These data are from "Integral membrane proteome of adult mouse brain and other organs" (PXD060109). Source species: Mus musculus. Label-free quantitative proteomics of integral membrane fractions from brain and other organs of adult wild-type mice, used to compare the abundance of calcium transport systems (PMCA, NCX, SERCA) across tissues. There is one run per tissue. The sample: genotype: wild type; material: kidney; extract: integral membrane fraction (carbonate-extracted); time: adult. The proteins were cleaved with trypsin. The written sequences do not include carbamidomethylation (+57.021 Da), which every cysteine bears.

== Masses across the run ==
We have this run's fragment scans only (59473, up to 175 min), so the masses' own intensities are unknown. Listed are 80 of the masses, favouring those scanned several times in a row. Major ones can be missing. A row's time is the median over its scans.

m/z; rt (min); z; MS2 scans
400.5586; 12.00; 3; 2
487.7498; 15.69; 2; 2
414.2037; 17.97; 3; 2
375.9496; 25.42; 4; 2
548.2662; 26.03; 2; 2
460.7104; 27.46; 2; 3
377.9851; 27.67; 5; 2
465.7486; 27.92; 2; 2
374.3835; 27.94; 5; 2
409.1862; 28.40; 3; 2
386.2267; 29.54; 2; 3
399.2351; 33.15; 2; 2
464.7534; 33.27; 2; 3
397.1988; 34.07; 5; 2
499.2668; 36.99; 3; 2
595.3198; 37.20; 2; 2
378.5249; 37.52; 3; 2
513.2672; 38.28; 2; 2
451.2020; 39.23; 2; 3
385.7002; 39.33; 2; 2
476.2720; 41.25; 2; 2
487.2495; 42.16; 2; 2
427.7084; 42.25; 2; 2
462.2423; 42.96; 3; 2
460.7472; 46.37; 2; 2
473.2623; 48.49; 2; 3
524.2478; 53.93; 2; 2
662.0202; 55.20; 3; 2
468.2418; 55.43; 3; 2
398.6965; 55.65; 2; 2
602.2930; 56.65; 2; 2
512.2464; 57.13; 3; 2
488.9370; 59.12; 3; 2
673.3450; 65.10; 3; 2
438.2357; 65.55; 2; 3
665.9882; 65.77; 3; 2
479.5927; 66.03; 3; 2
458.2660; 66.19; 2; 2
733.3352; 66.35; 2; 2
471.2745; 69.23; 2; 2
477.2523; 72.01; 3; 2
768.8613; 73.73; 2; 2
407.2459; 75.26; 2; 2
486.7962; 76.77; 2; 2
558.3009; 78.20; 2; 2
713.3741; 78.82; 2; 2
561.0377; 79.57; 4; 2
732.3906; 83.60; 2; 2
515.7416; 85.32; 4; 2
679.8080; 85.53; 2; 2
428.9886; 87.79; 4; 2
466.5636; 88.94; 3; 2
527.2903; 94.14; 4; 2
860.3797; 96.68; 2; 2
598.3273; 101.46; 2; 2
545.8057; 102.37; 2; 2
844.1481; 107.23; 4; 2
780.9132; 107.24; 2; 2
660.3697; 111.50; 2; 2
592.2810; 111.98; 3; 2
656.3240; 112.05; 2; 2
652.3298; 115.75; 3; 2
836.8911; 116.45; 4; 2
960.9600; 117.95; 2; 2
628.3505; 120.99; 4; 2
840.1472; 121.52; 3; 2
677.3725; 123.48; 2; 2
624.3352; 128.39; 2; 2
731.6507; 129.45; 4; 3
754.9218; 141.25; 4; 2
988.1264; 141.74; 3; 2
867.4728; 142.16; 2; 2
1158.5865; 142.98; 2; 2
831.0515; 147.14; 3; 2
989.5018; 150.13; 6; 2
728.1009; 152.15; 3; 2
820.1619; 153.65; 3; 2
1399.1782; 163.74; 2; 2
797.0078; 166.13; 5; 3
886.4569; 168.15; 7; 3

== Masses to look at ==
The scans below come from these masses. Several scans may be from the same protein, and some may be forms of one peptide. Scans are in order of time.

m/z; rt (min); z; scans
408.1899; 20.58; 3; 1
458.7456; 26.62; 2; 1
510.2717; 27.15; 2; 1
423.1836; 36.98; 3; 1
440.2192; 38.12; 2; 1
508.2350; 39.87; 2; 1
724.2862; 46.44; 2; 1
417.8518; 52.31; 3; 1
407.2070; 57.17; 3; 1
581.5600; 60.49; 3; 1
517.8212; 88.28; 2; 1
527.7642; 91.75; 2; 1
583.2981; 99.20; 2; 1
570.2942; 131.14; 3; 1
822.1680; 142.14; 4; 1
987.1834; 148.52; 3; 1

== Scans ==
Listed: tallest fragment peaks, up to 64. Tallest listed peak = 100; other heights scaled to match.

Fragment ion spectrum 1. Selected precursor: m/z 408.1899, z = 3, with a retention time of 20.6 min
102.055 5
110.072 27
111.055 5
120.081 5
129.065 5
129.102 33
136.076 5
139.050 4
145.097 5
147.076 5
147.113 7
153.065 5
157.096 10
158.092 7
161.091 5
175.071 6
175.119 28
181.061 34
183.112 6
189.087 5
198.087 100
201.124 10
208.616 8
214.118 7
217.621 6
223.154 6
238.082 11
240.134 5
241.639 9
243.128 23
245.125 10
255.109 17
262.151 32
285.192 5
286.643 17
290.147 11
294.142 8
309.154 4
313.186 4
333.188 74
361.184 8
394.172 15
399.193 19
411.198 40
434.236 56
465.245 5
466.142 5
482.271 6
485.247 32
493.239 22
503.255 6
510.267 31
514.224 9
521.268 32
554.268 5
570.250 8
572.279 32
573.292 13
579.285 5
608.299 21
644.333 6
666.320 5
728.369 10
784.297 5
Best hit: TM(+15.99)GCLATTHSK [probable, 90%]
Protein: 4-aminobutyrate aminotransferase, mitochondrial (Abat, P61922)
Fragment assignments: H immonium = 110.072 | y1-H2O = 129.102 | y1 = 147.113 | b4 = 466.142 | y5 = 573.292 | y6 = 644.333

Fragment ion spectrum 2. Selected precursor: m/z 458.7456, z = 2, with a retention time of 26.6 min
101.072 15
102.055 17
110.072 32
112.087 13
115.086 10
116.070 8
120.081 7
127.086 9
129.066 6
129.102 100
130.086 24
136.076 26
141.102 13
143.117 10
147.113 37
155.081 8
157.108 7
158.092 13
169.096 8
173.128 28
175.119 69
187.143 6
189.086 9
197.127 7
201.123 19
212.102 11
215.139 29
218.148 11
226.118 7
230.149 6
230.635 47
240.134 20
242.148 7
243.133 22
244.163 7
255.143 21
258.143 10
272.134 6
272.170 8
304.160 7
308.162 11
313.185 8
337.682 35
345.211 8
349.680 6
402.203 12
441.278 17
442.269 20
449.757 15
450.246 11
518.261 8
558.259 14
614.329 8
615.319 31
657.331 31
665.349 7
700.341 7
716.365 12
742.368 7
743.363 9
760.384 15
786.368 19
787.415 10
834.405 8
Best hit: SLTPTQNR [possible, 55%]
Protein: Tumor necrosis factor receptor superfamily member 21 (Tnfrsf21, Q9EPU5), if the peptide is right
Fragment assignments: Q immonium = 101.072 | R-NH3 immonium = 112.087 | y1-H2O = 157.108 | y1-NH3 = 158.092 | a2 = 173.128 | y1 = 175.119 | b2 = 201.123 | y2-NH3 = 272.134 | y5++ = 308.162 | y6-H2O++ = 349.680 | y4 = 518.261 | y5 = 615.319 | y6 = 716.365 | b7 = 742.368

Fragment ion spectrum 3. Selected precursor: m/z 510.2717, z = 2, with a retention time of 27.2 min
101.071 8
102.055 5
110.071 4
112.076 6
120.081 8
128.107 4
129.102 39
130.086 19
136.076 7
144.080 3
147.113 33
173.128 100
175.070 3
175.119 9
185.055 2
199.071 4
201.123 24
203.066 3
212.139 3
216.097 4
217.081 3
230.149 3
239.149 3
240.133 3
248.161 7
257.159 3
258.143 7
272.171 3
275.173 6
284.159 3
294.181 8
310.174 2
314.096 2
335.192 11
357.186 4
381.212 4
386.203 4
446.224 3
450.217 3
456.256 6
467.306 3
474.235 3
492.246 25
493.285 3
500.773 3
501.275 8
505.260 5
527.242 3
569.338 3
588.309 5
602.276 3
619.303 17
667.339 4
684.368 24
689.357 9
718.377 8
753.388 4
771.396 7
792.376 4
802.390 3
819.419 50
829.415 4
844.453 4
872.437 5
Best hit: TVTVNTEQK [confident, 99%]
Protein: Myosin light chain kinase, smooth muscle (Mylk, Q6PDN3)
Fragment assignments: Q immonium = 101.071 | E immonium = 102.055 | y1-H2O = 129.102 | y1-NH3 = 130.086 | y1 = 147.113 | a2 = 173.128 | b2 = 201.123 | int. NT = 216.097 | y2-H2O = 257.159 | y2-NH3 = 258.143 | y2 = 275.173 | b3-H2O = 284.159 | y3-H2O = 386.203 | y4 = 505.260 | y5-NH3 = 602.276 | y5 = 619.303 | y6 = 718.377 | y7-NH3 = 802.390 | y7 = 819.419
Probably co-isolated: RAEVLDSTK/2 at m/z 509.78, with y2 = 248.161 | y3 = 335.192 | b3 = 357.186 | y4 = 450.217 | b4 = 456.256 | b5 = 569.338 | b6 = 684.368 | b7 = 771.396

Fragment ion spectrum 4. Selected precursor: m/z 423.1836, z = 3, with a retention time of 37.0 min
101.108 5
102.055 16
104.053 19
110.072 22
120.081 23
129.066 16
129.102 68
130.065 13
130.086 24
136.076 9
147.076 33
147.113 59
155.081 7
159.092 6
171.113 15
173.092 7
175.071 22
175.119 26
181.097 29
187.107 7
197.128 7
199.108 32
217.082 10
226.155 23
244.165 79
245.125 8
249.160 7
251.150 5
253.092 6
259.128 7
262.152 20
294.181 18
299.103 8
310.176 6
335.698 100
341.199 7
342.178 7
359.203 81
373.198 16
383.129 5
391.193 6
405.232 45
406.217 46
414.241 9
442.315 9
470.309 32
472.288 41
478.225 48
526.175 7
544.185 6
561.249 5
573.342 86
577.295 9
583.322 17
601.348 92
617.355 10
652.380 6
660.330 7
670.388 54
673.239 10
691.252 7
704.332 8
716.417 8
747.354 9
Best hit: DHM(+15.99)GSFVSESR [probable, 90%]
Protein: Mitochondrial potassium channel ATP-binding subunit (Abcb8, Q9CXJ4)
Fragment assignments: E immonium = 102.055 | M immonium = 104.053 | H immonium = 110.072 | F immonium = 120.081 | y1 = 175.119 | y2-NH3 = 245.125 | b2 = 253.092 | y2 = 262.152 | y3 = 391.193 | y4 = 478.225 | b5-H2O = 526.175 | b5 = 544.185 | y5 = 577.295 | b6-H2O = 673.239 | b6 = 691.252

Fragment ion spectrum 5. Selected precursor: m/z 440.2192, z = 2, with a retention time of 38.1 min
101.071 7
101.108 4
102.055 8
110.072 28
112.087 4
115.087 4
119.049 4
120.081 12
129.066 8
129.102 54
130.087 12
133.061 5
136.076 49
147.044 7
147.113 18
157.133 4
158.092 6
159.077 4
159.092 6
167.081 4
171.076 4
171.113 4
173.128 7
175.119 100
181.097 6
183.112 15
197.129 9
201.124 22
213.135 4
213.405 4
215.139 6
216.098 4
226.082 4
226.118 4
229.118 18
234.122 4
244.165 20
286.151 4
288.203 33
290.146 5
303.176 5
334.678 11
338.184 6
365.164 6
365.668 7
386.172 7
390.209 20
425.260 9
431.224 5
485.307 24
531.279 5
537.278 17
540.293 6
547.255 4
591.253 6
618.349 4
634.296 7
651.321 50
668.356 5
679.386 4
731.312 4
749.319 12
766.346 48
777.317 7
Best hit: LDNFSQR [confident, 99%]
Protein: Tyrosine-protein kinase Mer (Mertk, Q60805)
Fragment assignments: Q immonium = 101.071 | R-NH3 immonium = 112.087 | F immonium = 120.081 | y1-NH3 = 158.092 | y1 = 175.119 | a2 = 201.124 | b2 = 229.118 | y2-NH3 = 286.151 | y2 = 303.176 | y3 = 390.209 | y4 = 537.278 | y5-NH3 = 634.296 | y5 = 651.321 | y6-NH3 = 749.319 | y6 = 766.346

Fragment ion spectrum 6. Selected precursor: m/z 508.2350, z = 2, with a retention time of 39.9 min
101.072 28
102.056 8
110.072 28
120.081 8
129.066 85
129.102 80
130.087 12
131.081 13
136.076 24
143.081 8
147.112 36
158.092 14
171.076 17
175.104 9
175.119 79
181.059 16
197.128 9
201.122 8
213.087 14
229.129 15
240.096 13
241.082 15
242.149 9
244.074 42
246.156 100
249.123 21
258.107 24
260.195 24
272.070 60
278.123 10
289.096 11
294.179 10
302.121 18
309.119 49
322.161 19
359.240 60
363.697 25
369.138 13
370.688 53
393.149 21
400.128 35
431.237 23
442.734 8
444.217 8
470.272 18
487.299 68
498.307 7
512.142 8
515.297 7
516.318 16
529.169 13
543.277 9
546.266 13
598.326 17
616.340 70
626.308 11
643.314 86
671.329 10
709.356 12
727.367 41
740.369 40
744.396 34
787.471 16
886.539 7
Best hit: (-17.03)-QCQEQIAR [confident, 99%]
Protein: Mitochondrial potassium channel ATP-binding subunit (Abcb8, Q9CXJ4)
Fragment assignments: Q immonium = 101.072 | E immonium = 102.056 | y1-NH3 = 158.092 | y1 = 175.119 | y2-NH3 = 229.129 | int. QE-H2O = 240.096 | int. QI = 242.149 | a2 = 244.074 | y2 = 246.156 | int. QE = 258.107 | b2 = 272.070 | int. CQ = 289.096 | y3 = 359.240 | y6-H2O++ = 363.697 | b3 = 400.128 | y4-NH3 = 470.272 | y4 = 487.299 | b4-NH3 = 512.142 | b4 = 529.169 | y5-H2O = 598.326 | y5 = 616.340 | y6-NH3 = 727.367 | y6 = 744.396

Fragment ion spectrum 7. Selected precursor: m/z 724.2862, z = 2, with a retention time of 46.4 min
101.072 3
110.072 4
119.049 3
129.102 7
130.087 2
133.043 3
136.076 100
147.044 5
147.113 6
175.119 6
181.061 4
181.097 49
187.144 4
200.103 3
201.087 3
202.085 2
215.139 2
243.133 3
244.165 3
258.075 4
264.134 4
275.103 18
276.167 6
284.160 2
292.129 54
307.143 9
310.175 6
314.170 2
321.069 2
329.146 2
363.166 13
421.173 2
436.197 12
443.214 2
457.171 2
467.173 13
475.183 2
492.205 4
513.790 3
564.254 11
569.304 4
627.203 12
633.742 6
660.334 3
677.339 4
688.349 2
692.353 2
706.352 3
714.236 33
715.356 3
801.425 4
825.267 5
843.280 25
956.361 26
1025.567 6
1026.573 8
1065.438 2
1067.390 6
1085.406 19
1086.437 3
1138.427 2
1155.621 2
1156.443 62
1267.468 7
Best hit: YQAELESCCCK [confident, 99%]
Protein: Mitochondrial potassium channel ATP-binding subunit (Abcb8, Q9CXJ4)
Fragment assignments: Q immonium = 101.072 | y1-H2O = 129.102 | y1-NH3 = 130.087 | C(cam) immonium = 133.043 | Y immonium = 136.076 | y1 = 147.113 | int. QA = 200.103 | int. AE = 201.087 | int. EL-CO = 215.139 | int. EL = 243.133 | a2 = 264.134 | b2-NH3 = 275.103 | b2 = 292.129 | y2 = 307.143 | int. AEL = 314.170 | int. CC = 321.069 | int. QAE = 329.146 | b3 = 363.166 | int. AELE = 443.214 | y3 = 467.173 | b4-NH3 = 475.183 | b4 = 492.205 | y4 = 627.203 | y10-H2O++ = 633.742 | y5 = 714.236 | y6-H2O = 825.267 | y6 = 843.280 | y7 = 956.361 | y8-H2O = 1067.390 | y8 = 1085.406 | y9-H2O = 1138.427 | y9 = 1156.443 | y10-NH3 = 1267.468

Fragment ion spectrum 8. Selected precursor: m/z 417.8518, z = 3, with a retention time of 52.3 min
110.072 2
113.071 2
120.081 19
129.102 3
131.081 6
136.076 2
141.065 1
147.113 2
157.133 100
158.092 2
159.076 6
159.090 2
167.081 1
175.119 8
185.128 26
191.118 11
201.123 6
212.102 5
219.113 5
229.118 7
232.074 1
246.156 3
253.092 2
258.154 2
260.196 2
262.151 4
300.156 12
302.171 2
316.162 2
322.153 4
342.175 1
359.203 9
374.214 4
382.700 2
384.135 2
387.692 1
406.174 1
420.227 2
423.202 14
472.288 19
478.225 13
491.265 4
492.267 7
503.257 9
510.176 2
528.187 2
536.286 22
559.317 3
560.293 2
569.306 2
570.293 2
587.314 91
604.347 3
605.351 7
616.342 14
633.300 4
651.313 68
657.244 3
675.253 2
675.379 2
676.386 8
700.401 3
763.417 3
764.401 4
Against scan 4, this peptide measures about 16.00 Da lighter. The peaks in common include scan 4's b2, y1, y2 and y4. Shifted by that mass: scan 4's b5 to 528.187, b6 to 675.253.
Best hit: DHMGSFVSESR [probable, 90%]
Protein: Mitochondrial potassium channel ATP-binding subunit (Abcb8, Q9CXJ4)
Fragment assignments: H immonium = 110.072 | F immonium = 120.081 | y1-NH3 = 158.092 | y1 = 175.119 | b2 = 253.092 | y2 = 262.151 | b3 = 384.135 | y4 = 478.225 | b5-H2O = 510.176 | b5 = 528.187 | b6-H2O = 657.244 | b6 = 675.253

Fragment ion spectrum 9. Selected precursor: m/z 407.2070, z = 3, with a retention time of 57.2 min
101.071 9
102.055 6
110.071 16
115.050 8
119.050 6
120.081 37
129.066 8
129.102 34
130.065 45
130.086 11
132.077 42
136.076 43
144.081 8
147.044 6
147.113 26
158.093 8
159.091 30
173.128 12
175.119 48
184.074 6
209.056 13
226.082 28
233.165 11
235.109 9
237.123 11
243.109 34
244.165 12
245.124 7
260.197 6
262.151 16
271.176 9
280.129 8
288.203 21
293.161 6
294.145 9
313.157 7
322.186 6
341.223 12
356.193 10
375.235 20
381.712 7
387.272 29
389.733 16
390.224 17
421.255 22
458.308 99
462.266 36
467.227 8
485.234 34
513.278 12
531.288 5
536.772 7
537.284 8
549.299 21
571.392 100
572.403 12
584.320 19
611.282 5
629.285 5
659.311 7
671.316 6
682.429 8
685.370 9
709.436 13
Best hit: QQEVGQLDFR [unlikely, 30%]
Protein: Myosin light chain kinase, smooth muscle (Mylk, Q6PDN3), if the peptide is right
Fragment assignments: a1 = 101.071 | E immonium = 102.055 | F immonium = 120.081 | y1-NH3 = 158.093 | y1 = 175.119 | y2 = 322.186 | b4-H2O = 467.227 | b4 = 485.234
Probably co-isolated: NQLAVLR/2 at m/z 407.25, with b2 = 243.109 | y2 = 288.203 | b3 = 356.193 | y3 = 387.272 | y4 = 458.308 | y5 = 571.392

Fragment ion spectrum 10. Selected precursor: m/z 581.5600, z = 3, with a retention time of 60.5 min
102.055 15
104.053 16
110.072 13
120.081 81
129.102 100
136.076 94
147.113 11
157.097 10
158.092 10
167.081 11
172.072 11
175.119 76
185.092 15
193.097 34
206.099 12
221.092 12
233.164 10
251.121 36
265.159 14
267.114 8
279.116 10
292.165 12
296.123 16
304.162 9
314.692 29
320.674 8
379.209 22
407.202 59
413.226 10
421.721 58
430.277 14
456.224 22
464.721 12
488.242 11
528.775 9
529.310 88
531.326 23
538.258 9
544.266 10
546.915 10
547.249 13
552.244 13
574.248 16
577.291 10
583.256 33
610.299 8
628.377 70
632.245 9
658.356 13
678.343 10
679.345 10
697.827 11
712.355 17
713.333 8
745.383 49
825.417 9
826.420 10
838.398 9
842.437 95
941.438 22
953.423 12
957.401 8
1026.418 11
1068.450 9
Best hit: unassigned

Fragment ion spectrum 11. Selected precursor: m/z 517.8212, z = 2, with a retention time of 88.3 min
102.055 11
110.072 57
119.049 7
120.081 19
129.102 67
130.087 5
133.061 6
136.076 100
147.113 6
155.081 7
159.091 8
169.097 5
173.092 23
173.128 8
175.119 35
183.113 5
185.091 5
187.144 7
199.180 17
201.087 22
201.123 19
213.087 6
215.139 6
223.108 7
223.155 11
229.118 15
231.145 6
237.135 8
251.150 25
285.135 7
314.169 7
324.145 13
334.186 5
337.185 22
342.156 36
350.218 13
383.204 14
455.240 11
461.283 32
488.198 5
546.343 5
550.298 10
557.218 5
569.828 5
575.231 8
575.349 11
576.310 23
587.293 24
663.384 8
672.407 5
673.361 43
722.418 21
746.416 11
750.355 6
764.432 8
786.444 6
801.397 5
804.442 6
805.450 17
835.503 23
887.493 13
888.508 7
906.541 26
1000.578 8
Best hit: KALFSSLLR [probable, 90%]
Protein: Mitochondrial potassium channel ATP-binding subunit (Abcb8, Q9CXJ4)
Fragment assignments: F immonium = 120.081 | y1 = 175.119 | b2-NH3 = 183.113 | y5 = 575.349 | y6 = 722.418 | y7 = 835.503 | y8 = 906.541

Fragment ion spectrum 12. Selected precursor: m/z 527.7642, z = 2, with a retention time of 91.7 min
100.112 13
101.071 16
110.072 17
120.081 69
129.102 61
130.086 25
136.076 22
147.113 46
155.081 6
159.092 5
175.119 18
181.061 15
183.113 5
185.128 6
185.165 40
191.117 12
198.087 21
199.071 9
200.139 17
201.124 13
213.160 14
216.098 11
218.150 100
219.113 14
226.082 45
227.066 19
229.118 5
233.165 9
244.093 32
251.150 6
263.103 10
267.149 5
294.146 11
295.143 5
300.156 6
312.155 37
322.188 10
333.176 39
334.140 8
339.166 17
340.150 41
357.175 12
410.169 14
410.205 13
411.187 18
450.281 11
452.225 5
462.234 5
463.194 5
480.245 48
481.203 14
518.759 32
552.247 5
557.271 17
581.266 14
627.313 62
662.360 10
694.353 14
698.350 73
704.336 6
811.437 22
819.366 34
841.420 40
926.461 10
Best hit: QDIAFFDAK [confident, 99%]
Protein: Mitochondrial potassium channel ATP-binding subunit (Abcb8, Q9CXJ4)
Fragment assignments: a1 = 101.071 | F immonium = 120.081 | y1-H2O = 129.102 | y1-NH3 = 130.086 | y1 = 147.113 | int. IA = 185.128 | int. AF-CO = 191.117 | y2-H2O = 200.139 | y2-NH3 = 201.124 | a2 = 216.098 | y2 = 218.150 | int. AF = 219.113 | b2-H2O = 226.082 | b2-NH3 = 227.066 | int. DI = 229.118 | b2 = 244.093 | int. FD = 263.103 | int. FF-CO = 267.149 | int. FF = 295.143 | int. DIA = 300.156 | y3 = 333.176 | int. FDA = 334.140 | b3-H2O = 339.166 | b3-NH3 = 340.150 | b3 = 357.175 | int. FFD = 410.169 | b4-H2O = 410.205 | b4-NH3 = 411.187 | y4-H2O = 462.234 | y4 = 480.245 | precursor-H2O++ = 518.759 | b5-H2O = 557.271 | y5 = 627.313 | y6 = 698.350 | b6-H2O = 704.336 | y7 = 811.437 | b7-H2O = 819.366 | y8 = 926.461

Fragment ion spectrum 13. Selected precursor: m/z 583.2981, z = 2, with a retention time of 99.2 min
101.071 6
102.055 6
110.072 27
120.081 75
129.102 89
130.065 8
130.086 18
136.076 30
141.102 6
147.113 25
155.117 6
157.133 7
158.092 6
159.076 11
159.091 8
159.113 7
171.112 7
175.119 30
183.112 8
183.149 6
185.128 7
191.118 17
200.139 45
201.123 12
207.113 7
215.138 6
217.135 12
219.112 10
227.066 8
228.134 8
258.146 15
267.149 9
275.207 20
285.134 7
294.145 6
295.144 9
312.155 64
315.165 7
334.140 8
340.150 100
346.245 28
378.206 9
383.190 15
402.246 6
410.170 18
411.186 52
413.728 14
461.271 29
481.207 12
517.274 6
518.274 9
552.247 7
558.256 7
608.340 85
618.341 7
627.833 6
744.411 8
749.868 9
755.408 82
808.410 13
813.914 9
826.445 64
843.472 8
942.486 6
Best hit: (-17.03)-QDIAFFDAKK [confident, 99%]
Protein: Mitochondrial potassium channel ATP-binding subunit (Abcb8, Q9CXJ4)
Fragment assignments: Q immonium = 101.071 | F immonium = 120.081 | y1-H2O = 129.102 | y1-NH3 = 130.086 | y1 = 147.113 | int. IA-CO = 157.133 | int. IA = 185.128 | int. AF-CO = 191.118 | int. AK = 200.139 | int. AF = 219.112 | b2 = 227.066 | int. FF-CO = 267.149 | y2 = 275.207 | int. FF = 295.144 | a3 = 312.155 | int. DAK = 315.165 | int. FDA = 334.140 | b3 = 340.150 | y3 = 346.245 | y6++ = 378.206 | a4 = 383.190 | int. FFD = 410.170 | b4 = 411.186 | y7++ = 413.728 | y4 = 461.271 | int. AFFD = 481.207 | b5 = 558.256 | y5 = 608.340 | y6 = 755.408 | y7 = 826.445

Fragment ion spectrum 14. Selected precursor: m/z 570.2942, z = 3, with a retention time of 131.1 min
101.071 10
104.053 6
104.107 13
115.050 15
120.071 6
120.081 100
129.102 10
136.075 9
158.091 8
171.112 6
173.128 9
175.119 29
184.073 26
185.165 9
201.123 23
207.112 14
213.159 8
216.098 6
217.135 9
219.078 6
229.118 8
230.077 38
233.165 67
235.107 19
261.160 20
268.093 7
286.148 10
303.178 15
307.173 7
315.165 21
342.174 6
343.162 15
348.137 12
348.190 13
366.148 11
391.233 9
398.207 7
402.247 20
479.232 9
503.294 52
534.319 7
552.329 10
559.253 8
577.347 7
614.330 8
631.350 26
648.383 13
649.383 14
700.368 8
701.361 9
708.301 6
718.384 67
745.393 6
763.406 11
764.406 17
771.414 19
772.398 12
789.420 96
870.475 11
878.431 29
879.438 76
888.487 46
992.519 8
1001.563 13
Best hit: GGDLMSFLVASQTVQR [confident, 99%]
Protein: Mitochondrial potassium channel ATP-binding subunit (Abcb8, Q9CXJ4)
Fragment assignments: Q immonium = 101.071 | M immonium = 104.053 | b2 = 115.050 | F immonium = 120.081 | y1-NH3 = 158.091 | int. VA = 171.112 | int. TV-CO = 173.128 | y1 = 175.119 | int. LV-CO = 185.165 | int. TV = 201.123 | int. SF-CO = 207.112 | int. LV = 213.159 | int. SQ = 216.098 | int. MS = 219.078 | int. DL = 229.118 | b3 = 230.077 | int. FL-CO = 233.165 | int. SF = 235.107 | int. FL = 261.160 | y2-NH3 = 286.148 | y2 = 303.178 | y5-H2O++ = 307.173 | a4 = 315.165 | b4 = 343.162 | int. MSF-H2O = 348.137 | int. SFL = 348.190 | int. MSF = 366.148 | y3 = 402.247 | int. LMSF = 479.232 | y4 = 503.294 | y5-NH3 = 614.330 | y5 = 631.350 | y6-H2O = 700.368 | y6-NH3 = 701.361 | b7 = 708.301 | y6 = 718.384 | y7-H2O = 771.414 | y7-NH3 = 772.398 | y7 = 789.420 | y8-H2O = 870.475 | y8 = 888.487 | y9 = 1001.563

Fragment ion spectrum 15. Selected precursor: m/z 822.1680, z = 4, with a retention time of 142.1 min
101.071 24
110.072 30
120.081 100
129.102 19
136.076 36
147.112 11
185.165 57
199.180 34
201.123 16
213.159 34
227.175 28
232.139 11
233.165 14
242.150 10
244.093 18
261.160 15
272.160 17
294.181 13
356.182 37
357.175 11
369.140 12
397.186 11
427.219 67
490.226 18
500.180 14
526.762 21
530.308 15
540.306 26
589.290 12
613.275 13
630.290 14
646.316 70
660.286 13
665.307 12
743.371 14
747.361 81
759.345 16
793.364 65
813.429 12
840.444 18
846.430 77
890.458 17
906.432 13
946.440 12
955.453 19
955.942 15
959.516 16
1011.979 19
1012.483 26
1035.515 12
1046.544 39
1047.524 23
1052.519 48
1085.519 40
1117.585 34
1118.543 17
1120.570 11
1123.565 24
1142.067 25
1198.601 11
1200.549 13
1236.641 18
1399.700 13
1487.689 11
Best hit: VLQDYTGLILFLEEDHYLAPDFYHVFK [confident, 99%]
Protein: Alpha-1,6-mannosyl-glycoprotein 2-beta-N-acetylglucosaminyltransferase (Mgat2, Q921V5)
Fragment assignments: Q immonium = 101.071 | H immonium = 110.072 | F immonium = 120.081 | y1-H2O = 129.102 | Y immonium = 136.076 | y1 = 147.112 | a2 = 185.165 | b2 = 213.159 | int. TGL = 272.160 | y2 = 294.181 | int. LQD = 357.175 | y8++ = 526.762 | y4 = 530.308 | int. PDFYHV = 759.345 | y6 = 840.444 | b8 = 890.458 | y15-H2O++ = 946.440 | y7 = 955.453 | y16++ = 1011.979 | y16++ isotope = 1012.483 | y8 = 1052.519 | y17++ = 1085.519 | b19++ = 1117.585 | y9 = 1123.565 | y18++ = 1142.067 | y19++ = 1198.601 | y10 = 1236.641 | y11 = 1399.700

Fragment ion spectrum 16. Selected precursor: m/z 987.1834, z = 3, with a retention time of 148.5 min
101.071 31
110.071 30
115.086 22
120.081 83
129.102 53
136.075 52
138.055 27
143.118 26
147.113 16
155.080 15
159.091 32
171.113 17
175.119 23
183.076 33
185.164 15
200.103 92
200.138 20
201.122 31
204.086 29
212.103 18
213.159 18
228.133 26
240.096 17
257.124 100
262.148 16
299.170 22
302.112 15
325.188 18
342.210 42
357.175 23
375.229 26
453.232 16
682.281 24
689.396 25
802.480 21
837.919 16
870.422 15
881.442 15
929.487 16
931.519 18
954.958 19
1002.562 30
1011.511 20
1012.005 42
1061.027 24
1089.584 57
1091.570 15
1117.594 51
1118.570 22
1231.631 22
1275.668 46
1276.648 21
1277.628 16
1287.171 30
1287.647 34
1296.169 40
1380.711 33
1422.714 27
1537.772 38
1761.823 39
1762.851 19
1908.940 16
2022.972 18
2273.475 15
Best hit: AQGIQEVLVIFSHDFWSAEINSLISR [confident, 99%]
Protein: Alpha-1,6-mannosyl-glycoprotein 2-beta-N-acetylglucosaminyltransferase (Mgat2, Q921V5)
Fragment assignments: Q immonium = 101.071 | H immonium = 110.071 | F immonium = 120.081 | int. GI-CO = 143.118 | W immonium = 159.091 | int. GI = 171.113 | y1 = 175.119 | b2-NH3 = 183.076 | int. VL-CO = 185.164 | b2 = 200.103 | int. IN-CO = 200.138 | int. SL = 201.122 | int. VL = 213.159 | int. IN = 228.133 | b3-NH3 = 240.096 | b3 = 257.124 | y2 = 262.148 | int. QGI = 299.170 | int. QEV = 357.175 | y3 = 375.229 | y6 = 689.396 | y7 = 802.480 | y14++ = 837.919 | y15++ = 881.442 | y8 = 931.519 | y16++ = 954.958 | y9 = 1002.562 | y17++ = 1011.511 | y17++ isotope = 1012.005 | y18++ = 1061.027 | y10 = 1089.584 | y19++ = 1117.594 | y21++ = 1231.631 | y11 = 1275.668 | y22-NH3++ = 1287.171 | y24++ = 1380.711 | y12 = 1422.714 | b14 = 1537.772 | y15 = 1761.823 | y16 = 1908.940

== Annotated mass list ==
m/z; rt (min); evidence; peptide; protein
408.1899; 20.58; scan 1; TM(+15.99)GCLATTHSK; Abat
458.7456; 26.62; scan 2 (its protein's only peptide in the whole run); SLTPTQNR (uncertain); Tnfrsf21, if the peptide is right (rests on one peptide)
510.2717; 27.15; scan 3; TVTVNTEQK; Mylk
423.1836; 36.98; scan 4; DHM(+15.99)GSFVSESR; Abcb8
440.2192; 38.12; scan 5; LDNFSQR; Mertk
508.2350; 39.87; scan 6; (-17.03)-QCQEQIAR; Abcb8
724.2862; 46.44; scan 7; YQAELESCCCK; Abcb8
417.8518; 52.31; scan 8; DHMGSFVSESR; Abcb8
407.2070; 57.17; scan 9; QQEVGQLDFR (only a guess); Mylk, if the peptide is right
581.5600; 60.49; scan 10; unknown; -
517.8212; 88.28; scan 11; KALFSSLLR; Abcb8
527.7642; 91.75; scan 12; QDIAFFDAK; Abcb8
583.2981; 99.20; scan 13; (-17.03)-QDIAFFDAKK; Abcb8
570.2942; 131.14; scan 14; GGDLMSFLVASQTVQR; Abcb8
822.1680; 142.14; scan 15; VLQDYTGLILFLEEDHYLAPDFYHVFK; Mgat2
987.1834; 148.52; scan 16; AQGIQEVLVIFSHDFWSAEINSLISR; Mgat2

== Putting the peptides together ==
- Scans 4, 6, 7, 8, 11, 12, 13 and 14: 7 peptides of Mitochondrial potassium channel ATP-binding subunit (Abcb8, Q9CXJ4). These scans cover residues 164-174, 211-229, 304-311, 339-349 and 390-405 of its 717 residues.
- Scans 15 and 16: 2 peptides of Alpha-1,6-mannosyl-glycoprotein 2-beta-N-acetylglucosaminyltransferase (Mgat2, Q921V5). These scans cover residues 136-161 and 242-268 of its 442 residues.